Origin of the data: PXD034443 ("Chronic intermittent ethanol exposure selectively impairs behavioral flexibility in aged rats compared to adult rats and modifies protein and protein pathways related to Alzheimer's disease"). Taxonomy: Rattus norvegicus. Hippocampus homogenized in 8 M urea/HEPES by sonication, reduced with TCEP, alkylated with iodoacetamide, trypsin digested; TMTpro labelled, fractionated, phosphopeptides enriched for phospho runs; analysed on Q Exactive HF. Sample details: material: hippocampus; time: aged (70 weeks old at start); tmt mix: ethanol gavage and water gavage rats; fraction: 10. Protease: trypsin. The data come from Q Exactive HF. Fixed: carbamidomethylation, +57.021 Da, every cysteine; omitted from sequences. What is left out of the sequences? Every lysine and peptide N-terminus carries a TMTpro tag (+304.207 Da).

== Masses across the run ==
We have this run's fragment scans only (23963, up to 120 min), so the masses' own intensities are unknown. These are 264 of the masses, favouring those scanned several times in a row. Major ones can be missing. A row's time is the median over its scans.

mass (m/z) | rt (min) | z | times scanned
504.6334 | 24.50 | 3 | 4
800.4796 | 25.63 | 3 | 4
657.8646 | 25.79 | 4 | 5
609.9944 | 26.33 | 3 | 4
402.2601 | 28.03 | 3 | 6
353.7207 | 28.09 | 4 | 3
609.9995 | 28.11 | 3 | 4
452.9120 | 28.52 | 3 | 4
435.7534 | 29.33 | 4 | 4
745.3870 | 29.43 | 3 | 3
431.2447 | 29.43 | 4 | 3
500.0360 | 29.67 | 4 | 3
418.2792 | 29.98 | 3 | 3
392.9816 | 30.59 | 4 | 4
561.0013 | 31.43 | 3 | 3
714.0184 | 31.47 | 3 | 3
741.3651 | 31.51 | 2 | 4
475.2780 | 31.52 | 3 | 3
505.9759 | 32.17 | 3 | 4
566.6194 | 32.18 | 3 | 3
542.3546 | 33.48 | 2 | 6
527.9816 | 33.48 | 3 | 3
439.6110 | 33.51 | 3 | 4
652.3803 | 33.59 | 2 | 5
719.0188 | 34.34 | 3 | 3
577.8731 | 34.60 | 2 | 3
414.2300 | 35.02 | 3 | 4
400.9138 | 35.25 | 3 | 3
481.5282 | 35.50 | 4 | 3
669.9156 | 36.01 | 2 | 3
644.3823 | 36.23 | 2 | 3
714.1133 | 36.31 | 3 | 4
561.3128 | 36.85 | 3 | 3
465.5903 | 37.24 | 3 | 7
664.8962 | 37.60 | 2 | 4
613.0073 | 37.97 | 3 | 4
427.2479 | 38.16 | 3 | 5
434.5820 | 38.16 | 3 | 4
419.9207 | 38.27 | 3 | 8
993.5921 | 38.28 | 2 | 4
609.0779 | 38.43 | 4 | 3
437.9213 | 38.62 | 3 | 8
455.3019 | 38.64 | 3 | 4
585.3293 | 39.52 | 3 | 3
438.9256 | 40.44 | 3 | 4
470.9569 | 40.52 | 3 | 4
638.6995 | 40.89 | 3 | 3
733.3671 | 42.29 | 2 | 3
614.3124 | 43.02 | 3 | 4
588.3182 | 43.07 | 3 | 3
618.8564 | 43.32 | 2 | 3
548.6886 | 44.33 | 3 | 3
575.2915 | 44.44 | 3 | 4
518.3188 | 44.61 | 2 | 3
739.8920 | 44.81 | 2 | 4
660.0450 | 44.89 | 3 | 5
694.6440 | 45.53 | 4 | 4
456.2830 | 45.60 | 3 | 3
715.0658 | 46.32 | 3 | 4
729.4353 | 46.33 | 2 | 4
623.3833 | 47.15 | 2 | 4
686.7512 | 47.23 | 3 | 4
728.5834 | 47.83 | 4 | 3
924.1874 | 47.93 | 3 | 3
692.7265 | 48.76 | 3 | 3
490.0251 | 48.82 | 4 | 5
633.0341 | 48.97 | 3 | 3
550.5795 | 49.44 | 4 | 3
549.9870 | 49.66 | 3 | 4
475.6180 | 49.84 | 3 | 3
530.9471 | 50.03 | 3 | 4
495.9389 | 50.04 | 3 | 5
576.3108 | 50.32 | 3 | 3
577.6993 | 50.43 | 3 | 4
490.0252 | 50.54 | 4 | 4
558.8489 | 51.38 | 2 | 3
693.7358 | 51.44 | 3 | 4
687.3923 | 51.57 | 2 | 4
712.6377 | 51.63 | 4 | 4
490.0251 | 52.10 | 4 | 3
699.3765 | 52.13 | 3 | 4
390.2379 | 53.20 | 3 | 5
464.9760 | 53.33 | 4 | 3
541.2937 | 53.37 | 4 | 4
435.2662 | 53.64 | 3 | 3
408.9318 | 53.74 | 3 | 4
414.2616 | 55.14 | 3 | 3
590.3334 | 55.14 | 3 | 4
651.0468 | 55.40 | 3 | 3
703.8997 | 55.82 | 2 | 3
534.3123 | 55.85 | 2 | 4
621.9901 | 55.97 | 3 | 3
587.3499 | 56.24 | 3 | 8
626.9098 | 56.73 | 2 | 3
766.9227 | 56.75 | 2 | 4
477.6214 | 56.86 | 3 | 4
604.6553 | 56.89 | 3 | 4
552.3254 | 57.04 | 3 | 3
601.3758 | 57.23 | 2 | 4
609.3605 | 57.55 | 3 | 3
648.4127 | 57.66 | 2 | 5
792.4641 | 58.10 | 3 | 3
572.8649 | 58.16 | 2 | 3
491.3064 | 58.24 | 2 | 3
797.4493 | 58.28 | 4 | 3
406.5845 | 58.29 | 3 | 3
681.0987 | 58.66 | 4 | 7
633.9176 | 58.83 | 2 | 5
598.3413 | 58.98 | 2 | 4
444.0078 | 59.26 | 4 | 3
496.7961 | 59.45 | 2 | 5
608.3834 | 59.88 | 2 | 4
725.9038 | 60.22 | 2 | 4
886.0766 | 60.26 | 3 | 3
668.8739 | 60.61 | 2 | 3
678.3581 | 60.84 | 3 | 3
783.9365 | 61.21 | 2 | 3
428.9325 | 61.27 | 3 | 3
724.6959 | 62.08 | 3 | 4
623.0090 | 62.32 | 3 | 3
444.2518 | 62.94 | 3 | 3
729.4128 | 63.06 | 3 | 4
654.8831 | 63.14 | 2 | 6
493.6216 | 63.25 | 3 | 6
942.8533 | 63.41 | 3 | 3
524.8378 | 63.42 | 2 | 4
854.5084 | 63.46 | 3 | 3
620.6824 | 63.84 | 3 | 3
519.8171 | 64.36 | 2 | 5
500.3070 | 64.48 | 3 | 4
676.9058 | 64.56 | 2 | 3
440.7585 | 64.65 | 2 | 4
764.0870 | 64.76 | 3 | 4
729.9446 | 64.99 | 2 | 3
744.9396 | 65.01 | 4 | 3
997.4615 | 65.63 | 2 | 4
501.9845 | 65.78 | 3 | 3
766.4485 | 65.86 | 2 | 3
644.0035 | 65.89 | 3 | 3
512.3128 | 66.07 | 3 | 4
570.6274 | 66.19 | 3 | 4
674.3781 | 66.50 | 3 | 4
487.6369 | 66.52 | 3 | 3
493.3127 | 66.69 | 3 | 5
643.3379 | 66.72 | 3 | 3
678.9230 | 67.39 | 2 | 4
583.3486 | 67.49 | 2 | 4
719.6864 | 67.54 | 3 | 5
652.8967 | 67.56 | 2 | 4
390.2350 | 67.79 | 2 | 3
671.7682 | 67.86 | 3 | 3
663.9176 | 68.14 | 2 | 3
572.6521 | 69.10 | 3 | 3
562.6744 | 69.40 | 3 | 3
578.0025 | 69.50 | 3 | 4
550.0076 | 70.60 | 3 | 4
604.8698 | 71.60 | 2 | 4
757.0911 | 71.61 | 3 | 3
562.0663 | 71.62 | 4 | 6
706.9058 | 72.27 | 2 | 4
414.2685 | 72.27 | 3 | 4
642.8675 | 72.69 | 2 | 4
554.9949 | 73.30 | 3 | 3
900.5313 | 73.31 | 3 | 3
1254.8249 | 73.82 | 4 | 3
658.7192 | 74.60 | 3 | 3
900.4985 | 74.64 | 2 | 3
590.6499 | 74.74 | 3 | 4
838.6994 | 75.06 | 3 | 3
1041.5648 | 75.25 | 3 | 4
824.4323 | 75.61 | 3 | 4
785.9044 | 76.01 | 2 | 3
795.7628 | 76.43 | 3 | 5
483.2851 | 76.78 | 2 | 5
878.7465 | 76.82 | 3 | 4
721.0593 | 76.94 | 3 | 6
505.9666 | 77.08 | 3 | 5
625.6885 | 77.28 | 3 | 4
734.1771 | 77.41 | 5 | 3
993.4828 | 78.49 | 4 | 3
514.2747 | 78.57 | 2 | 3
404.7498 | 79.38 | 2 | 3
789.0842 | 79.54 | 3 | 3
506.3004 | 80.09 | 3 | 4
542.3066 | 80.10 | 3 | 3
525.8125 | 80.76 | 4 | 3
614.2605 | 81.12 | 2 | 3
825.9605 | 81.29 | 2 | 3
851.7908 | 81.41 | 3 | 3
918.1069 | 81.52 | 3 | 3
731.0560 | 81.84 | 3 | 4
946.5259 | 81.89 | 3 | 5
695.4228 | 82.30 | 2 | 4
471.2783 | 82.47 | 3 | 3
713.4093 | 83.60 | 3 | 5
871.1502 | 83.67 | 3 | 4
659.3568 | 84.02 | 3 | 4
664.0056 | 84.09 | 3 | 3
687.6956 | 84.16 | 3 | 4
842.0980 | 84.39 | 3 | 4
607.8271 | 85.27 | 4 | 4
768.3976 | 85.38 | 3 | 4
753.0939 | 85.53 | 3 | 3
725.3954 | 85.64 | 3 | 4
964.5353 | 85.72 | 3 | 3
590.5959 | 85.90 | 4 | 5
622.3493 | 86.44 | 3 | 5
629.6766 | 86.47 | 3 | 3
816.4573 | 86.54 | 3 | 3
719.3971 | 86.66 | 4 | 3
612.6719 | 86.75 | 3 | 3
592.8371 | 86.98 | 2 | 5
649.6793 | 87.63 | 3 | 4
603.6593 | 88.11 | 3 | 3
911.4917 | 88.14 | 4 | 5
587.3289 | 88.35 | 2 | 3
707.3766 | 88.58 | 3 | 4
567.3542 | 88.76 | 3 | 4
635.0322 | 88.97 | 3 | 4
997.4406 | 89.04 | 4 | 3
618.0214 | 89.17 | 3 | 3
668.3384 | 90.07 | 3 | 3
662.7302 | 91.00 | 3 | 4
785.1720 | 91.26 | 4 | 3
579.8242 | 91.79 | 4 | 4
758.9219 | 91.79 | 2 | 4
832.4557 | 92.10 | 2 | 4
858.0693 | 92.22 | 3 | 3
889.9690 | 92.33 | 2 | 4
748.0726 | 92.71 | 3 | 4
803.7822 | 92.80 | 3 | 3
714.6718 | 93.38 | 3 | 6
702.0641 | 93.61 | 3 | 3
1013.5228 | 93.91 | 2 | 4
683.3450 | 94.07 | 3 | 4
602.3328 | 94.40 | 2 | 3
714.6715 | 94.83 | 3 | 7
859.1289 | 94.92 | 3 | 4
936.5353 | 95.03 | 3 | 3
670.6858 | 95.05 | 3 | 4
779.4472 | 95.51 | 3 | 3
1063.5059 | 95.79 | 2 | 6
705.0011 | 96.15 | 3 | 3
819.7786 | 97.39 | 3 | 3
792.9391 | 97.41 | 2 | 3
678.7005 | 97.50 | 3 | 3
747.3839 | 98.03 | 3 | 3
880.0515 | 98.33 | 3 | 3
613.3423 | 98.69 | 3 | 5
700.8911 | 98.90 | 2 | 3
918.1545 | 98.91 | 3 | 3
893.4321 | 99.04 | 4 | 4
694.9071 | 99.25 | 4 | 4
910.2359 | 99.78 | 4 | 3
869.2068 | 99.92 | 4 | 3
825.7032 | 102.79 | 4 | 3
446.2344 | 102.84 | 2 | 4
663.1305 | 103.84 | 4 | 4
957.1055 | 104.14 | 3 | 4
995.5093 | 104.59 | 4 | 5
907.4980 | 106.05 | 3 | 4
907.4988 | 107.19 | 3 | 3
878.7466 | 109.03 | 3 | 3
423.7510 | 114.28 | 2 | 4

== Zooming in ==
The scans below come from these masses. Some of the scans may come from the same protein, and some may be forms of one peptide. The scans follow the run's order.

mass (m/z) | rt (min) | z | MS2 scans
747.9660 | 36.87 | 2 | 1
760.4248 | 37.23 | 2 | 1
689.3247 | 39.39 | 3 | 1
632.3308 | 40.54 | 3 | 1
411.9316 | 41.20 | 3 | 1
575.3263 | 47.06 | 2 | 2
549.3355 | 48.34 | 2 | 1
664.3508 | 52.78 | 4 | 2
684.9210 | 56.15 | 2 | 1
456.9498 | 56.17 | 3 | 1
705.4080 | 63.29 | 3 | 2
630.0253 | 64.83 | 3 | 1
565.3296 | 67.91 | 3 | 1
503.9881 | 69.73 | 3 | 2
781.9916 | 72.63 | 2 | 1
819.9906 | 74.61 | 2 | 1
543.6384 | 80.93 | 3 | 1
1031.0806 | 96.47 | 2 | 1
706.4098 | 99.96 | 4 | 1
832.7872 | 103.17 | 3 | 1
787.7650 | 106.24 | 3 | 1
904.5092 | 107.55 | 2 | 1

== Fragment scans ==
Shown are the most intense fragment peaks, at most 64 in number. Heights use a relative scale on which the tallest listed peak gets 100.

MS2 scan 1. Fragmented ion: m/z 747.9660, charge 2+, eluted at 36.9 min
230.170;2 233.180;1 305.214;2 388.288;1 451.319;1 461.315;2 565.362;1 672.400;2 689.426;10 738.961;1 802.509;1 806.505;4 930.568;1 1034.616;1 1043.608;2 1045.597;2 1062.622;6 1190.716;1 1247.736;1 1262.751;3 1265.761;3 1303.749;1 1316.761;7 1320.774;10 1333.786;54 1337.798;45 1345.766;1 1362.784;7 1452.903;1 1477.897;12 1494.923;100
Putative peptide: RLDIQNK (fairly high, 90%)
Protein: Transcriptional regulator protein Pur-beta (Purb, Q68A21)
Annotation:
precursor 1494.923
b3 689.426
y4 806.505
b3-NH3 672.400
tag ion 305.214
b1 461.315
y1 451.319
y6 1034.616
y2 565.362
b4 802.509
b5 930.568
precursor-H2O^2+ 738.961

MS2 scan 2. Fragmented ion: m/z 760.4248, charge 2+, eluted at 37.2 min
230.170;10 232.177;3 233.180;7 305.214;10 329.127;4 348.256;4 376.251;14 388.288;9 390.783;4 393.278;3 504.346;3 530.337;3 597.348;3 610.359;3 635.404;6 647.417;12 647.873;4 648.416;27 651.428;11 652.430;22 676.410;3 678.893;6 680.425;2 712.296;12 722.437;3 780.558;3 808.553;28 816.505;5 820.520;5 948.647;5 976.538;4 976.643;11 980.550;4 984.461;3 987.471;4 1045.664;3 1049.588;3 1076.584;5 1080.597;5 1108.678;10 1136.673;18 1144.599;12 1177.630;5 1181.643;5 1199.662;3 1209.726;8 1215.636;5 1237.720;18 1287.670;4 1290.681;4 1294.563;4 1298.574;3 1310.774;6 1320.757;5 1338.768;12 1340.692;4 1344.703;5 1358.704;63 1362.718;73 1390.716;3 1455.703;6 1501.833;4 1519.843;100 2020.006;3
Putative peptide: AKPACTTY (high, 99%)
Protein: MTOR-associated protein MEAK7 (Meak7, A0ABK0LQB5)
Annotation:
precursor 1519.843
b2 808.553
b5 1136.673
b6 1237.720
b1 376.251
b7 1338.768
y7 1144.599
y6 712.296
b4 976.643
a5 1108.678
tag ion 305.214
a6 1209.726
a7 1310.774
b7-H2O 1320.757
a4 948.647
a1 348.256
internal PAC 329.127
a2 780.558
b6-H2O^2+ 610.359

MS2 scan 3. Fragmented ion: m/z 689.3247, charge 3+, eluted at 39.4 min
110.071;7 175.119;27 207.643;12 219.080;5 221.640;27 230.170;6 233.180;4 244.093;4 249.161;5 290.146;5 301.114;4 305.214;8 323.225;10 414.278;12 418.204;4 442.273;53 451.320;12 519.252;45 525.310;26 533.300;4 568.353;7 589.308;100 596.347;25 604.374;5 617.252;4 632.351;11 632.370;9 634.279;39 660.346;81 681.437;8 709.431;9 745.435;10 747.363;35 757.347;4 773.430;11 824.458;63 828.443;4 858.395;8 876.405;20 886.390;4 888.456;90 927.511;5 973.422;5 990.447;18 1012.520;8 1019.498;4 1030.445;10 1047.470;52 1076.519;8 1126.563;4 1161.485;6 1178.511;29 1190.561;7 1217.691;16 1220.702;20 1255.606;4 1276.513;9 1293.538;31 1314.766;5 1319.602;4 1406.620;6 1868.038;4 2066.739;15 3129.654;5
Putative peptide: HM(ox)ALDMGNEIDTQN(deam)R (high, 99%)
Protein: Synaptosomal-associated protein 25 (Snap25, P60881)
Annotation:
b2 589.308
b5 888.456
b3 660.346
b5-CH4SO 824.458
b1 442.273
y9 1047.470
y4 519.252
y5 634.279
y6 747.363
y11 1293.538
y10 1178.511
y1 175.119
b1^2+ 221.640
b2-CH4SO 525.310
b3-CH4SO 596.347
y7 876.405
y8 990.447
a1 414.278
b4 773.430
a3 632.351
a4 745.435
y9-NH3 1030.445
b4-CH4SO 709.431
y11-NH3 1276.513
y7-H2O 858.395
b7 1076.519
tag ion 305.214
b7-CH4SO 1012.520
imm. H 110.071
b8 1190.561
y12 1406.620
y10-NH3 1161.485
internal M(ox)A 219.080
y2 290.146
y8-NH3 973.422
b6 1019.498
b8-CH4SO 1126.563
b9-CH4SO 1255.606
y3 418.204
internal NE 244.093
y5-NH3 617.252
b9 1319.602
internal GNE 301.114

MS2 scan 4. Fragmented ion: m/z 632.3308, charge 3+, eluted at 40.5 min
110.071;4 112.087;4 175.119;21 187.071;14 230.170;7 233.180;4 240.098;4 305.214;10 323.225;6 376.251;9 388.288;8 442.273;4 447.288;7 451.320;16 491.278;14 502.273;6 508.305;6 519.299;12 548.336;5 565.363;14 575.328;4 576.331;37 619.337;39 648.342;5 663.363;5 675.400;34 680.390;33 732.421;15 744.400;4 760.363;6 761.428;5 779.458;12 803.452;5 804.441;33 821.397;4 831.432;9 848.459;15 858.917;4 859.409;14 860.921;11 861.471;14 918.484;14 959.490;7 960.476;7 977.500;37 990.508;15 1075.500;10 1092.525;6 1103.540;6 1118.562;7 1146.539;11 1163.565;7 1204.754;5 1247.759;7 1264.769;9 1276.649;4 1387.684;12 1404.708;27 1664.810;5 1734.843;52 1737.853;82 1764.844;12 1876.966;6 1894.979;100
Putative peptide: ADQLADESLESTRR (high, 99%)
Protein: Synaptosomal-associated protein 25 (Snap25, P60881)
Annotation:
precursor 1894.979
b3 619.337
y8 977.500
y12 1404.708
y1 175.119
y7 848.459
b4 732.421
b2 491.278
b6 918.484
y12-NH3 1387.684
y4 519.299
y10-NH3 1146.539
tag ion 305.214
y9-NH3 1075.500
y7-NH3 831.432
b1 376.251
y8-NH3 960.476
y8-H2O 959.490
y10 1163.565
y9 1092.525
y4-NH3 502.273
b5 803.452
y6 761.428
y5 648.342
y6-NH3 744.400
y11 1276.649
imm. R-NH3 112.087

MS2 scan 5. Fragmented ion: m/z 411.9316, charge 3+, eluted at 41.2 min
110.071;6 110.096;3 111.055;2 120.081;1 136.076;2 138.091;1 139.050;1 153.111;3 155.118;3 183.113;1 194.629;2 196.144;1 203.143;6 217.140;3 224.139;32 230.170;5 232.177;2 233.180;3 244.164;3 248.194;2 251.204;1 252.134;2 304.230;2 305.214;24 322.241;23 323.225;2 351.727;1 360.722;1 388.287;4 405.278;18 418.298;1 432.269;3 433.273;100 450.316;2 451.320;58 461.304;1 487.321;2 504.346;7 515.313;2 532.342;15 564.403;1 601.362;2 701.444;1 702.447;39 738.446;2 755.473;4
Putative peptide: GAVT(-h2o)PAK (low, 40%)
Protein: Nucleolin (Ncl, P13383), if the peptide is right
Annotation:
b2 433.273
y1 451.320
y4 702.447
tag ion 305.214
a2 405.278
b3 532.342
a3 504.346
internal VT(-h2o)-CO 155.118
internal T(-h2o)PA 252.134
y4^2+ 351.727
internal VT(-h2o) 183.113

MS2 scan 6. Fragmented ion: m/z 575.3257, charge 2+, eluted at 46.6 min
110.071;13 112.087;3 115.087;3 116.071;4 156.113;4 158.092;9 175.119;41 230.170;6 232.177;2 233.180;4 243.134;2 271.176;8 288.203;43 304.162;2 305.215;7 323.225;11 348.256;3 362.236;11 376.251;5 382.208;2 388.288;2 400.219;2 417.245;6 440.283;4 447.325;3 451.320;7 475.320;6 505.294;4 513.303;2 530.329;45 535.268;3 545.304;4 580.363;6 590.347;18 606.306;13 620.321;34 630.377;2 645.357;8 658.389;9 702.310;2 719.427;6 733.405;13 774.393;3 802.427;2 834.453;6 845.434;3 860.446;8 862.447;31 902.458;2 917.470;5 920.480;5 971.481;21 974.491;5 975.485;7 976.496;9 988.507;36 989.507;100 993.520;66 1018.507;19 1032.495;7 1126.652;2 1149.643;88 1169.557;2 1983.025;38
Putative peptide: AEDLELR (high, 99%)
Protein: EH domain binding protein 1 (Ehbp1, F1LVX2)
Annotation:
precursor 1149.643
y4 530.329
y2 288.203
y1 175.119
b3 620.321
b5 862.447
b4 733.405
y1-NH3 158.092
y5 645.357
y2-NH3 271.176
tag ion 305.215
a5 834.453
y3 417.245
b1 376.251
b2 505.294
imm. R-NH3 112.087
y6 774.393
a1 348.256
y3-NH3 400.219
y4-NH3 513.303

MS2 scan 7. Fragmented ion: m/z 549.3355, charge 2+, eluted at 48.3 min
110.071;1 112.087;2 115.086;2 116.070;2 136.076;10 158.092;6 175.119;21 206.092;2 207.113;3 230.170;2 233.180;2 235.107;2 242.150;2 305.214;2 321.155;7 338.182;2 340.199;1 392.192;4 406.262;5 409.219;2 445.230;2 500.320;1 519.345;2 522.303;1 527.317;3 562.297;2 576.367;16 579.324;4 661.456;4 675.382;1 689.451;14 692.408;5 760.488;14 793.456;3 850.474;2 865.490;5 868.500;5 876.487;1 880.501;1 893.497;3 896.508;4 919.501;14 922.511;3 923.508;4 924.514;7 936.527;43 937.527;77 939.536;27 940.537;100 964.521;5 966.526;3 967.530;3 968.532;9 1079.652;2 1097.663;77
Putative peptide: TIGIAYR (high, 99%)
Protein: Plasma membrane calcium-transporting ATPase 4 (Atp2b4, Q64542)
Annotation:
precursor 1097.663
y1 175.119
b3 576.367
b4 689.451
b5 760.488
imm. Y 136.076
y2-NH3 321.155
y1-NH3 158.092
b1 406.262
y6 692.408
a4 661.456
y3-NH3 392.192
y5 579.324
b2 519.345
y3 409.219
y2 338.182
imm. R-NH3 112.087
internal GIA 242.150
y5-NH3 562.297
tag ion 305.214
y6-NH3 675.382
y4 522.303

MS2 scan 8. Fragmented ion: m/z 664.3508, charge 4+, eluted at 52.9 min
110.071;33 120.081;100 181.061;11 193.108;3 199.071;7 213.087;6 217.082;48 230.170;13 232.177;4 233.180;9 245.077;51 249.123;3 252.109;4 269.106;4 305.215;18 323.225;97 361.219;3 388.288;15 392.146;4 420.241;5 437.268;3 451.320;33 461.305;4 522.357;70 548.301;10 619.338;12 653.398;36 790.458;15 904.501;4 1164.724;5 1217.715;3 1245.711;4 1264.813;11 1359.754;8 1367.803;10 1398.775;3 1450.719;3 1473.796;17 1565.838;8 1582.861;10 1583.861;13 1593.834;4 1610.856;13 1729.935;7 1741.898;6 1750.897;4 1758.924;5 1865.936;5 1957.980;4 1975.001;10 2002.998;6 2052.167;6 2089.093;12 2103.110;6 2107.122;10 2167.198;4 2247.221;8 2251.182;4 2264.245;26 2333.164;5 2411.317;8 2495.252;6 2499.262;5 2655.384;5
Putative peptide: unidentified

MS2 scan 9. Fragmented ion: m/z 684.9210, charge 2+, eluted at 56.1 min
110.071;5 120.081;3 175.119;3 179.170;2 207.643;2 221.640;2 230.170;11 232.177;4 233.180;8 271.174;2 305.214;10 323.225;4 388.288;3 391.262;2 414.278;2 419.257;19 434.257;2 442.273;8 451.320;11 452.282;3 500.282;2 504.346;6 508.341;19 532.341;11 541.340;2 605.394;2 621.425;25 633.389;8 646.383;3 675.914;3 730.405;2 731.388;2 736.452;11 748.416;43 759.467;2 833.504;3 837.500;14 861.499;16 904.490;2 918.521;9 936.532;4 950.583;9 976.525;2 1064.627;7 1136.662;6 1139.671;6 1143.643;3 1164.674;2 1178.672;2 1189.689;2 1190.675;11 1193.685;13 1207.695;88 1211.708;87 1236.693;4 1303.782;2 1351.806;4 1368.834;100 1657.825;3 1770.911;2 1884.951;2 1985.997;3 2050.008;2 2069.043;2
Putative peptide: NLTDLGK (high, 99%)
Protein: Synaptosomal-associated protein 25 (Snap25, P60881)
Annotation:
precursor 1368.834
b4 748.416
y3 621.425
y2 508.341
b1 419.257
b5 861.499
y5 837.500
y4 736.452
b2 532.341
y1 451.320
tag ion 305.214
y6 950.583
b6 918.521
b3 633.389
a2 504.346
a5 833.504
precursor-H2O^2+ 675.914
a1 391.262
a3 605.394
b4-H2O 730.405
b4-NH3 731.388

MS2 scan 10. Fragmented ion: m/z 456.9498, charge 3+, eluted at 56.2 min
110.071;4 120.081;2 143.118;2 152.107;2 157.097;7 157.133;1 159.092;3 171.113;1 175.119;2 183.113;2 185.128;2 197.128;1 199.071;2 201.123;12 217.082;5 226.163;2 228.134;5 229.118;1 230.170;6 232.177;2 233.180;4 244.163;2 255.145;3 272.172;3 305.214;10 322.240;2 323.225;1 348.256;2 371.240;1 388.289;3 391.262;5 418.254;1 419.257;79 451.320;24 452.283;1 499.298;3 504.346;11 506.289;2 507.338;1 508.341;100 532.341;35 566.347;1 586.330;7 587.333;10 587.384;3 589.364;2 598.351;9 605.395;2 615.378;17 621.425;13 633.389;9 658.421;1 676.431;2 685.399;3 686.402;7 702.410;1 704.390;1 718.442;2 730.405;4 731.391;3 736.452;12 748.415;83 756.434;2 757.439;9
The same neutral mass as scan 9, at another charge and at about the same time. Recurring here: that scan's b1, b2, b3, b4, y1, y2, y3 and y4.
Putative peptide: NLTDLGK (high, 99%)
Protein: Synaptosomal-associated protein 25 (Snap25, P60881)
Annotation:
y2 508.341
b4 748.415
b1 419.257
b2 532.341
y1 451.320
b3-H2O 615.378
y3 621.425
internal DL-CO 201.123
y4 736.452
a2 504.346
tag ion 305.214
b3 633.389
internal TD 217.082
a1 391.262
b4-H2O 730.405
b4-NH3 731.391
internal TD-H2O 199.071
y4-H2O 718.442
y1^2+ 226.163
a3 605.395
internal LG-CO 143.118
internal DL 229.118
internal LG 171.113

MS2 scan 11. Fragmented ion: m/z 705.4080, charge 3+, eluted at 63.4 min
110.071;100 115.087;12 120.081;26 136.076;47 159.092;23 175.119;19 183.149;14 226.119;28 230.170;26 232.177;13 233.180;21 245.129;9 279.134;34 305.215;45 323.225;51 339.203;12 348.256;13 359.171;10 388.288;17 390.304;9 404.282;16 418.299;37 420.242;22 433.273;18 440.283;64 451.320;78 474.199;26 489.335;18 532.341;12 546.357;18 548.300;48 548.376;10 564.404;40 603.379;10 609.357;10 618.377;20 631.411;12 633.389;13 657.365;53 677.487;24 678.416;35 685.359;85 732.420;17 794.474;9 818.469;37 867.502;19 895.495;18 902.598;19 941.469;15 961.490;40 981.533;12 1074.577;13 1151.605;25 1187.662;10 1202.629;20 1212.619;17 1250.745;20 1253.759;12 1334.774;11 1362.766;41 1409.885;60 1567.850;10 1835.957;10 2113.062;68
Putative peptide: QISGQYSGSPQLLK (high, 99%)
Protein: Dedicator of cytokinesis 7 (Dock7, A0A8I6ACL2)
Annotation:
y1 451.320
imm. Y 136.076
tag ion 305.215
y2 564.404
b5 818.469
y3 677.487
y5 902.598
b2 546.357
b1 433.273
y11-H2O^2+ 732.420
b9 1212.619
b3 633.389
internal PQL 339.203
b6 981.533

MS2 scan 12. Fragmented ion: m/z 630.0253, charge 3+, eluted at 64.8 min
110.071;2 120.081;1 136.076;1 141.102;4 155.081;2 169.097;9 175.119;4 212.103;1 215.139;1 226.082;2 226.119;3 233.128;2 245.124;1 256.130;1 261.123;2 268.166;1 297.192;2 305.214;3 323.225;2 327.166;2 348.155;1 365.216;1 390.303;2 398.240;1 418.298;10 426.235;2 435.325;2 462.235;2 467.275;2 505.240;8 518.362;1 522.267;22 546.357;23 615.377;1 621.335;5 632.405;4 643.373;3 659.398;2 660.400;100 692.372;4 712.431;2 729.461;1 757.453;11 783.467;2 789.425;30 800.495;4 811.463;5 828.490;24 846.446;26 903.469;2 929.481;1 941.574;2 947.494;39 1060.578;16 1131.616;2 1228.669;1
Putative peptide: LQNPAITGPAVPYSR (high, 99%)
Protein: E3 ubiquitin-protein ligase NEDD4-like (Nedd4l, D7NIW0)
Annotation:
b3 660.400
y9 947.494
y7 789.425
y8 846.446
b5 828.490
b2 546.357
y4 522.267
y10 1060.578
b4 757.453
b1 418.298
internal PA 169.097
y4-NH3 505.240
y5 621.335
b5-NH3 811.463
internal PA-CO 141.102
a3 632.405
y6 692.372
y1 175.119
a5 800.495
internal GPA 226.119
b3-NH3 643.373
tag ion 305.214
internal TGPA 327.166
internal PY-CO 233.128
internal PY 261.123
b6 941.574
a1 390.303
internal GP 155.081
y11 1131.616
a2 518.362
internal PAV 268.166
y9-H2O 929.481
internal TGP 256.130
imm. Y 136.076
internal PAVP 365.216
y12 1228.669
a4 729.461
y2-NH3 245.124
internal PYS 348.155
internal NP 212.103
internal IT 215.139

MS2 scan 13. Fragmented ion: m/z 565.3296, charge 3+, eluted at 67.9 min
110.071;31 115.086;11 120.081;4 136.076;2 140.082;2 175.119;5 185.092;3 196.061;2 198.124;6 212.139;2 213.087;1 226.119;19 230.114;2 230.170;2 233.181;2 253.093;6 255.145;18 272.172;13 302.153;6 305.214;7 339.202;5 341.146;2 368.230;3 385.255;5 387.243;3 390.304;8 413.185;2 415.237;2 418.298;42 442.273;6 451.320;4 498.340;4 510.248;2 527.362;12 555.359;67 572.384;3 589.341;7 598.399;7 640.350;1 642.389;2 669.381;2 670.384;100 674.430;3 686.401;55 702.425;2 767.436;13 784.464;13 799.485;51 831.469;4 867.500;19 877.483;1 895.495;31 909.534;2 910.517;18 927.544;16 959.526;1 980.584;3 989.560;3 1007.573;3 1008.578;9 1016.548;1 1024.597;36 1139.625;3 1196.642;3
Putative peptide: LHDPQLMGIIPR (high, 99%)
Protein: Kinesin heavy chain isoform 5C (Kif5c, P56536) (or a close relative)
Annotation:
b3 670.384
b2 555.359
y6 686.401
y7 799.485
b1 418.298
y9 1024.597
imm. H 110.071
b5 895.495
a5 867.500
internal PQ 226.119
y2-NH3 255.145
y8-NH3 910.517
y8 927.544
y2 272.172
b4 767.436
a2 527.362
b6 1008.578
a1 390.304
tag ion 305.214
internal HD 253.093
internal LMG 302.153
internal PQ-CO 198.124
internal PQL 339.202
y3 385.255
y1 175.119
y4 498.340
y9-NH3 1007.573
y3-NH3 368.230
b7 1139.625
a6 980.584
b8 1196.642
internal DP-CO 185.092
internal LMGI 415.237
internal DPQ 341.146
a3 642.389
y6-NH3 669.381
internal PQLMGI 640.350
b5-H2O 877.483
internal DP 213.087

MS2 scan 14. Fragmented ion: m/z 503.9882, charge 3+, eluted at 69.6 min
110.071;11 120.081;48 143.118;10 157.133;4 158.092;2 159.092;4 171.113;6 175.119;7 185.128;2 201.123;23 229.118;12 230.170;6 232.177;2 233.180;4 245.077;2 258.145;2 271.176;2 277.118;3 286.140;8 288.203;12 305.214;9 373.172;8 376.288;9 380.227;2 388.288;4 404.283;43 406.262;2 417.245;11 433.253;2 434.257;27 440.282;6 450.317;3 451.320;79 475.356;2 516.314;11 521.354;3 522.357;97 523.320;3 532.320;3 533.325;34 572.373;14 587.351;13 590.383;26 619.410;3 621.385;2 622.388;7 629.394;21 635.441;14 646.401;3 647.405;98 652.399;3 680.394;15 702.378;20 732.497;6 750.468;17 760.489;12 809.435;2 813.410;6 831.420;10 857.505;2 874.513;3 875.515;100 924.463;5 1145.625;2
Putative peptide: VVSGIDLAK (high, 99%)
Protein: E3 ubiquitin-protein ligase NEDD4-like (Nedd4l, D7NIW0)
Annotation:
b6 875.515
b4 647.405
y2 522.357
y1 451.320
b1 404.283
b3 590.383
internal ID-CO 201.123
b4-H2O 629.394
y4 750.468
y3 635.441
b3-H2O 572.373
b5 760.489
internal ID 229.118
internal GI-CO 143.118
a1 376.288
tag ion 305.214
internal SGID 373.172
internal GID 286.140
internal GI 171.113
a5 732.497
internal LA-CO 157.133
a4 619.410
a2 475.356
b6-H2O 857.505
internal LA 185.128
internal SGI 258.145

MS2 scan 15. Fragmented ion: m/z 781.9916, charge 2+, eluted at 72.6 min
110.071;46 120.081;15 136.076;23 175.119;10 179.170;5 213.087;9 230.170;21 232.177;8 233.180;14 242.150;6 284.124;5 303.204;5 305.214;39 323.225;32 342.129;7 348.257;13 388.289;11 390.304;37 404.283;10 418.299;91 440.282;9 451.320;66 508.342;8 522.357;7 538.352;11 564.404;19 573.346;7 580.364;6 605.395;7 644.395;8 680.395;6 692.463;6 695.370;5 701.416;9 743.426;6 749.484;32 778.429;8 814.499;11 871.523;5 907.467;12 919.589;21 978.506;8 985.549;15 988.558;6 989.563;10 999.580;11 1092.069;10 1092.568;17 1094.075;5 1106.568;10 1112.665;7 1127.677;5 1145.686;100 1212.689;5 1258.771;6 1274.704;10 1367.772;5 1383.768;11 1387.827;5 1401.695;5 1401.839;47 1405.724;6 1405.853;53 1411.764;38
Putative peptide: LPEGIGQLK (high, 99%)
Protein: Scribble planar cell polarity protein (Scrib, A0ABK0LKA1)
Annotation:
y8 1145.686
b1 418.299
y1 451.320
tag ion 305.214
a1 390.304
y4 749.484
y6 919.589
y2 564.404
b7 999.580
b5 814.499
b4 701.416
b3 644.395
b8 1112.665
y8^2+ 573.346
y3 692.463
internal QL 242.150
internal PEG 284.124
y8-H2O 1127.677
b6 871.523

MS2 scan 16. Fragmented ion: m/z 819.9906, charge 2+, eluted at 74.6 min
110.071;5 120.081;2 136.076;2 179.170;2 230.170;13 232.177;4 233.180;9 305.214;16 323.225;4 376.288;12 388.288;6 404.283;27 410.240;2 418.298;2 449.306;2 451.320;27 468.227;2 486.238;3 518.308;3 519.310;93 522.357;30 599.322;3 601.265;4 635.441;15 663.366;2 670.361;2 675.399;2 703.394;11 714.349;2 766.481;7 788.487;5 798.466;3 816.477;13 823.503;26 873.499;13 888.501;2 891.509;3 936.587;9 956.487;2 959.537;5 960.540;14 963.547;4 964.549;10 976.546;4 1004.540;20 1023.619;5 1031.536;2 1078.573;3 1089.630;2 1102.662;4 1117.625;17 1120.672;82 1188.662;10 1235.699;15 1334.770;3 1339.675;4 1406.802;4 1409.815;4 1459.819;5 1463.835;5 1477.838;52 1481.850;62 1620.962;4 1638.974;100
Putative peptide: VDPSLGMIAK (high, 99%)
Protein: Carnitine O-palmitoyltransferase 1, liver isoform (Cpt1a, P32198)
Annotation:
precursor 1638.974
b2 519.310
y8 1120.672
y2 522.357
y1 451.320
b1 404.283
y5 823.503
b7 1004.540
b8 1117.625
tag ion 305.214
y9 1235.699
y3 635.441
b6 873.499
b5 816.477
a1 376.288
b4 703.394
b9 1188.662
y6 936.587
y4 766.481
y7 1023.619
a5 788.487
a7 976.546
y8-H2O 1102.662
internal PSLGMI 599.322
internal PSLGM 486.238
b5-H2O 798.466
a8 1089.630
a4 675.399

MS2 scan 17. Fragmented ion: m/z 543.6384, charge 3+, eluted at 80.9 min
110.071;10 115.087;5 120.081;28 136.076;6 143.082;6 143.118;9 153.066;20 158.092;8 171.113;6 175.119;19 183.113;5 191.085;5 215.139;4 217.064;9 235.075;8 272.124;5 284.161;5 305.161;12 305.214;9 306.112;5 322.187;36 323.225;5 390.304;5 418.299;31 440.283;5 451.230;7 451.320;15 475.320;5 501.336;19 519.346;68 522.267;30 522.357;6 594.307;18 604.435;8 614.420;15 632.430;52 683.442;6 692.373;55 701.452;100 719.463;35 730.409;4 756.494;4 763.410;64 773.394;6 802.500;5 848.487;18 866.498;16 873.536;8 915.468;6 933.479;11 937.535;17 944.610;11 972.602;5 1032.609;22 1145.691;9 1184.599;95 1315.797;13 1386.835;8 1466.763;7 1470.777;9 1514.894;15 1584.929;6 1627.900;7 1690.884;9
Putative peptide: LTLSM(ox)AVAAEFR (high, 99%)
Protein: Transcriptional regulator protein Pur-beta (Purb, Q68A21)
Annotation:
b4-H2O 701.452
b2 519.346
y7 763.410
y6 692.373
b3 632.430
y2 322.187
b4 719.463
b1 418.299
y4 522.267
imm. F 120.081
y1 175.119
b2-H2O 501.336
b5-H2O 848.487
b6 937.535
b5 866.498
b3-H2O 614.420
y2-NH3 305.161
y9-CH4SO 933.479
tag ion 305.214
internal SM(ox)-H2O 217.064
internal AV-CO 143.118
y1-NH3 158.092
a3 604.435
b6-CH4SO 873.536
internal SM(ox) 235.075
y3 451.230
internal AA 143.082
internal AV 171.113
a1 390.304
b7-CH4SO 972.602
internal AAE 272.124
b5-CH4SO 802.500
internal SM(ox)A 306.112
internal AA-CO 115.087
internal TL 215.139

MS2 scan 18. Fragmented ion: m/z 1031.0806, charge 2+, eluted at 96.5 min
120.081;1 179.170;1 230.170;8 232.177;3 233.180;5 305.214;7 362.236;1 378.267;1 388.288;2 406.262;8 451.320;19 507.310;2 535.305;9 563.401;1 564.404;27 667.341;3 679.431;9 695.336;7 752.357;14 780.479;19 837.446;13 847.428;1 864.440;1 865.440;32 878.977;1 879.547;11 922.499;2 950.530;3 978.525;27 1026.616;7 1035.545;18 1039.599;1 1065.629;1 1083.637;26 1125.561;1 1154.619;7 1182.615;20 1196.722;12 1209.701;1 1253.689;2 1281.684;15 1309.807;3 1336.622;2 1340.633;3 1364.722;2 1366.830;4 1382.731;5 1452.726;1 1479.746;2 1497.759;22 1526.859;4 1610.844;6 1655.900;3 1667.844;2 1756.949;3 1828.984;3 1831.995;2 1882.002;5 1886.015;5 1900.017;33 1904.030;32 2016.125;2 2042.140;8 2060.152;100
Putative peptide: TECGLLGFVTDLK (high, 99%)
Protein: Plasma membrane calcium-transporting ATPase 4 (Atp2b4, Q64542)
Annotation:
b5 865.440
b6 978.525
y2 564.404
y7 1083.637
b11 1497.759
b8 1182.615
y4 780.479
y1 451.320
b7 1035.545
b9 1281.684
b4 752.357
a5 837.446
y8 1196.722
y5 879.547
y3 679.431
b2 535.305
b1 406.262
a8 1154.619
b3 695.336
tag ion 305.214
y6 1026.616
b12 1610.844
b10 1382.731
y10 1366.830
y11 1526.859
a6 950.530
a3 667.341
y12 1655.900
y9 1309.807
a9 1253.689
b11-H2O 1479.746
a2 507.310
b10-H2O 1364.722
imm. F 120.081
y7-H2O 1065.629
a1 378.267
b5-H2O 847.428

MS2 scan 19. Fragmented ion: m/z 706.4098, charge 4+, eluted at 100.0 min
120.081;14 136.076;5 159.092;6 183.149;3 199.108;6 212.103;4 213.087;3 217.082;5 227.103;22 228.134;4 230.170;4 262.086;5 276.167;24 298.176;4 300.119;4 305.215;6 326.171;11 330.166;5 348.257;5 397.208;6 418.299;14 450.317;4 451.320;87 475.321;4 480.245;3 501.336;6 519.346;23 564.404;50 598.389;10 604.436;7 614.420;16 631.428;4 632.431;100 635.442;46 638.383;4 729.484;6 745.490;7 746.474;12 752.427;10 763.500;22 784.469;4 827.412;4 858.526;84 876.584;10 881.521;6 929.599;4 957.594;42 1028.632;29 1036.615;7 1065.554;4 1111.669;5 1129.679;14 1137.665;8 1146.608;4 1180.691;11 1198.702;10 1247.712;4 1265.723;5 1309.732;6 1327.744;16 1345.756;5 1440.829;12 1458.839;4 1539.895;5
Putative peptide: ITIPEVATSELVQTCLQAIK (high, 99%)
Protein: Anaphase-promoting complex subunit 1 (Anapc1, A6HQ36)
Annotation:
b3 632.431
y1 451.320
b5 858.526
y2 564.404
y3 635.442
b6 957.594
b7 1028.632
b2 519.346
y4 763.500
internal PE 227.103
b10-H2O 1327.744
b3-H2O 614.420
b1 418.299
b8 1129.679
b11-H2O 1440.829
y4-NH3 746.474
internal PEV 326.171
b9-H2O 1198.702
y5 876.584
y7 1137.665
a3 604.436
y6 1036.615
y4-H2O 745.490
b4 729.484
internal PE-CO 199.108
b2-H2O 501.336
tag ion 305.215
internal PEVA 397.208
b10 1345.756
b12-H2O 1539.895
internal SEL 330.166
internal TC 262.086
internal SE 217.082
y8 1265.723
b8-H2O 1111.669
b11 1458.839
a6 929.599
internal VQ 228.134
y8-H2O 1247.712

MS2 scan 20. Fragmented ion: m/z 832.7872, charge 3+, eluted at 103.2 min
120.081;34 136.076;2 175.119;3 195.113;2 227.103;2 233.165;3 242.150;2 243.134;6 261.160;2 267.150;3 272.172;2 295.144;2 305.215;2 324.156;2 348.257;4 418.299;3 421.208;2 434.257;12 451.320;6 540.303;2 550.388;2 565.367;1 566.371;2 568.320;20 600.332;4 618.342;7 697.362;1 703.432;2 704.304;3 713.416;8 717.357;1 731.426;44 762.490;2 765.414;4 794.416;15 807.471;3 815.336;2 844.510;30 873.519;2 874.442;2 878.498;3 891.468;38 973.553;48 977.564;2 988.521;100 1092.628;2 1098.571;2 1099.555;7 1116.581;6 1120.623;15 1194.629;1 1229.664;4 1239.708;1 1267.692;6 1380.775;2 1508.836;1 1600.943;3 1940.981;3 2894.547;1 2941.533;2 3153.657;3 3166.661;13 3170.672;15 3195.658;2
Putative peptide: EPSLLEFFLQPPPEPGAAPR (high, 99%)
Protein: FHF complex subunit HOOK-interacting protein 1B (Fhip1b, Q66H54)
Annotation:
y10 988.521
b6 973.553
b4 731.426
y9 891.468
imm. F 120.081
b5 844.510
y6 568.320
b7 1120.623
y8 794.416
b1 434.257
b4-H2O 713.416
y11-NH3 1099.555
b3 618.342
b8 1267.692
y11 1116.581
internal LE 243.134
y12 1229.664
b3-H2O 600.332
internal FF-CO 267.150
internal FL-CO 233.165
y1 175.119
b9 1380.775
a7 1092.628
internal PPE 324.156
a4 703.432
y11-H2O 1098.571
internal FF 295.144
y9-NH3 874.442
internal PSLLE 540.303
internal PPPE 421.208
internal LQ 242.150
internal PE 227.103
y2 272.172
tag ion 305.215
internal PP 195.113
internal FL 261.160
y7 697.362
b10 1508.836

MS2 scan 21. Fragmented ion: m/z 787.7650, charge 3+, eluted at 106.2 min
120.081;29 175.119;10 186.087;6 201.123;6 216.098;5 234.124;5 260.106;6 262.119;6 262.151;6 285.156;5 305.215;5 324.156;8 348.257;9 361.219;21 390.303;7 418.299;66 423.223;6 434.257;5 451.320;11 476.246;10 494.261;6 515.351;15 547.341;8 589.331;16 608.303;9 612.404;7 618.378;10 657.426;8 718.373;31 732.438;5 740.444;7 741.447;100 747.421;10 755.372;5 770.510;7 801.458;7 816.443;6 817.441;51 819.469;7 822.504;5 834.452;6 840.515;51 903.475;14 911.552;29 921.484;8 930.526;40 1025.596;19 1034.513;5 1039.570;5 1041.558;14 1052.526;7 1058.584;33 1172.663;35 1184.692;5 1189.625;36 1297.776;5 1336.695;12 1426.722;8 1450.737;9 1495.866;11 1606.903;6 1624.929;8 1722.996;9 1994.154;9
Putative peptide: LPPEVANFMQLVELDVSR (high, 99%)
Protein: Scribble planar cell polarity protein (Scrib, A0ABK0LKA1)
Annotation:
b4 741.447
b1 418.299
b5 840.515
y7 817.441
y8 930.526
y10 1189.625
b8 1172.663
y9 1058.584
y6 718.373
imm. F 120.081
b6 911.552
y3 361.219
b7 1025.596
y5 589.331
b2 515.351
y9-NH3 1041.558
y11 1336.695
y4 476.246
y1 175.119
internal PPEVAN 608.303
y12 1450.737
internal PPE 324.156
a1 390.303
b3 612.404
internal PPEVA 494.261
internal NF 262.119
y2 262.151
internal PPEV 423.223
internal AN 186.087
internal MQ 260.106
internal NF-CO 234.124
tag ion 305.215
b5-H2O 822.504
internal VAN 285.156

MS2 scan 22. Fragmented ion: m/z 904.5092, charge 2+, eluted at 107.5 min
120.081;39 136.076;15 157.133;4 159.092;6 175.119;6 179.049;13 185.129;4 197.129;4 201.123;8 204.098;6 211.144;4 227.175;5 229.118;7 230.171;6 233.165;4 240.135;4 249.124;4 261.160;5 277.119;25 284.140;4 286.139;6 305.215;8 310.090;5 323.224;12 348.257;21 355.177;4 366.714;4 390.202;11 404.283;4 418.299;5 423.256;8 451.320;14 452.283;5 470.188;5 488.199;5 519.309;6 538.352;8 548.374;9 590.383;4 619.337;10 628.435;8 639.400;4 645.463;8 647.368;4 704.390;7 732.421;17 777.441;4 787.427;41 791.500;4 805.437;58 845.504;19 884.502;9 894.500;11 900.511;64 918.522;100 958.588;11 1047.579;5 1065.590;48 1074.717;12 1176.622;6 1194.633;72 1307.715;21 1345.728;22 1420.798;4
Putative peptide: VDQGTLFELILAAN (high, 99%)
Protein: S-phase kinase-associated protein 1 (Skp1, Q6PEC4)
Annotation:
b6 918.522
b8 1194.633
b6-H2O 900.511
b5 805.437
b7 1065.590
b5-H2O 787.427
imm. F 120.081
internal FE 277.119
b9 1307.715
internal LFE 390.202
tag ion 305.215
b4 704.390
b8-H2O 1176.622
y2 204.098
b2 519.309
internal LI 227.175
b7-H2O 1047.579
internal LF 261.160
internal LF-CO 233.165
b1 404.283
b3 647.368
internal LA-CO 157.133
b10 1420.798
internal FE-CO 249.124
a5 777.441
internal LA 185.129

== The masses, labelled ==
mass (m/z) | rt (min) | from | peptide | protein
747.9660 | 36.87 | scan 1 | RLDIQNK | Purb
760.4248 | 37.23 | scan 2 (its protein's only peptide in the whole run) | AKPACTTY | Meak7 (rests on one peptide)
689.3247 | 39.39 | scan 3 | HM(ox)ALDMGNEIDTQN(deam)R | Snap25
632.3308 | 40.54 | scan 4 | ADQLADESLESTRR | Snap25
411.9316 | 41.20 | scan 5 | GAVT(-h2o)PAK (only a guess) | Ncl, if the peptide is right
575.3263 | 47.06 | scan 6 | AEDLELR | Ehbp1
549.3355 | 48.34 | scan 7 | TIGIAYR | Atp2b4
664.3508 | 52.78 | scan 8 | unassigned | -
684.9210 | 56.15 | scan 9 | NLTDLGK | Snap25
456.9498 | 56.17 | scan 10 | NLTDLGK | Snap25
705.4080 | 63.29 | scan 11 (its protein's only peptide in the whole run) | QISGQYSGSPQLLK | Dock7 (rests on one peptide)
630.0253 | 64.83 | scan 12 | LQNPAITGPAVPYSR | Nedd4l
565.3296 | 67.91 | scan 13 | LHDPQLMGIIPR | Kif5c (or a close relative)
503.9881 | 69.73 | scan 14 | VVSGIDLAK | Nedd4l
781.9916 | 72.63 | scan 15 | LPEGIGQLK | Scrib
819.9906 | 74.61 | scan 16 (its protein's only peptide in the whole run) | VDPSLGMIAK | Cpt1a (rests on one peptide)
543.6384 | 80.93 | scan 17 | LTLSM(ox)AVAAEFR | Purb
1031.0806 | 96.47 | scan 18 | TECGLLGFVTDLK | Atp2b4
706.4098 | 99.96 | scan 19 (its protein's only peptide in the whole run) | ITIPEVATSELVQTCLQAIK | Anapc1 (rests on one peptide)
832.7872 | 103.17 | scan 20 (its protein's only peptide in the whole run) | EPSLLEFFLQPPPEPGAAPR | Fhip1b (rests on one peptide)
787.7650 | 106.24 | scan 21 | LPPEVANFMQLVELDVSR | Scrib
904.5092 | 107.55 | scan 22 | VDQGTLFELILAAN | Skp1

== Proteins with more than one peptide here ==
- Scans 1 and 17: 2 peptides of Transcriptional regulator protein Pur-beta (Purb, Q68A21). These scans cover residues 41-47 and 76-87 of its 315 residues.
- Scans 3, 4, 9 and 10: 3 peptides of Synaptosomal-associated protein 25 (Snap25, P60881). These scans cover residues 18-31, 77-83 and 162-176 of its 206 residues.
- Scans 7 and 18: 2 peptides of Plasma membrane calcium-transporting ATPase 4 (Atp2b4, Q64542). These scans cover residues 535-547 and 637-643 of its 1203 residues.
- Scans 12 and 14: 2 peptides of E3 ubiquitin-protein ligase NEDD4-like (Nedd4l, D7NIW0). These scans cover residues 18-26 and 574-588 of its 968 residues.
- Scans 15 and 21: 2 peptides of Scribble planar cell polarity protein (Scrib, A0ABK0LKA1). These scans cover residues 74-91 and 258-266 of its 1663 residues.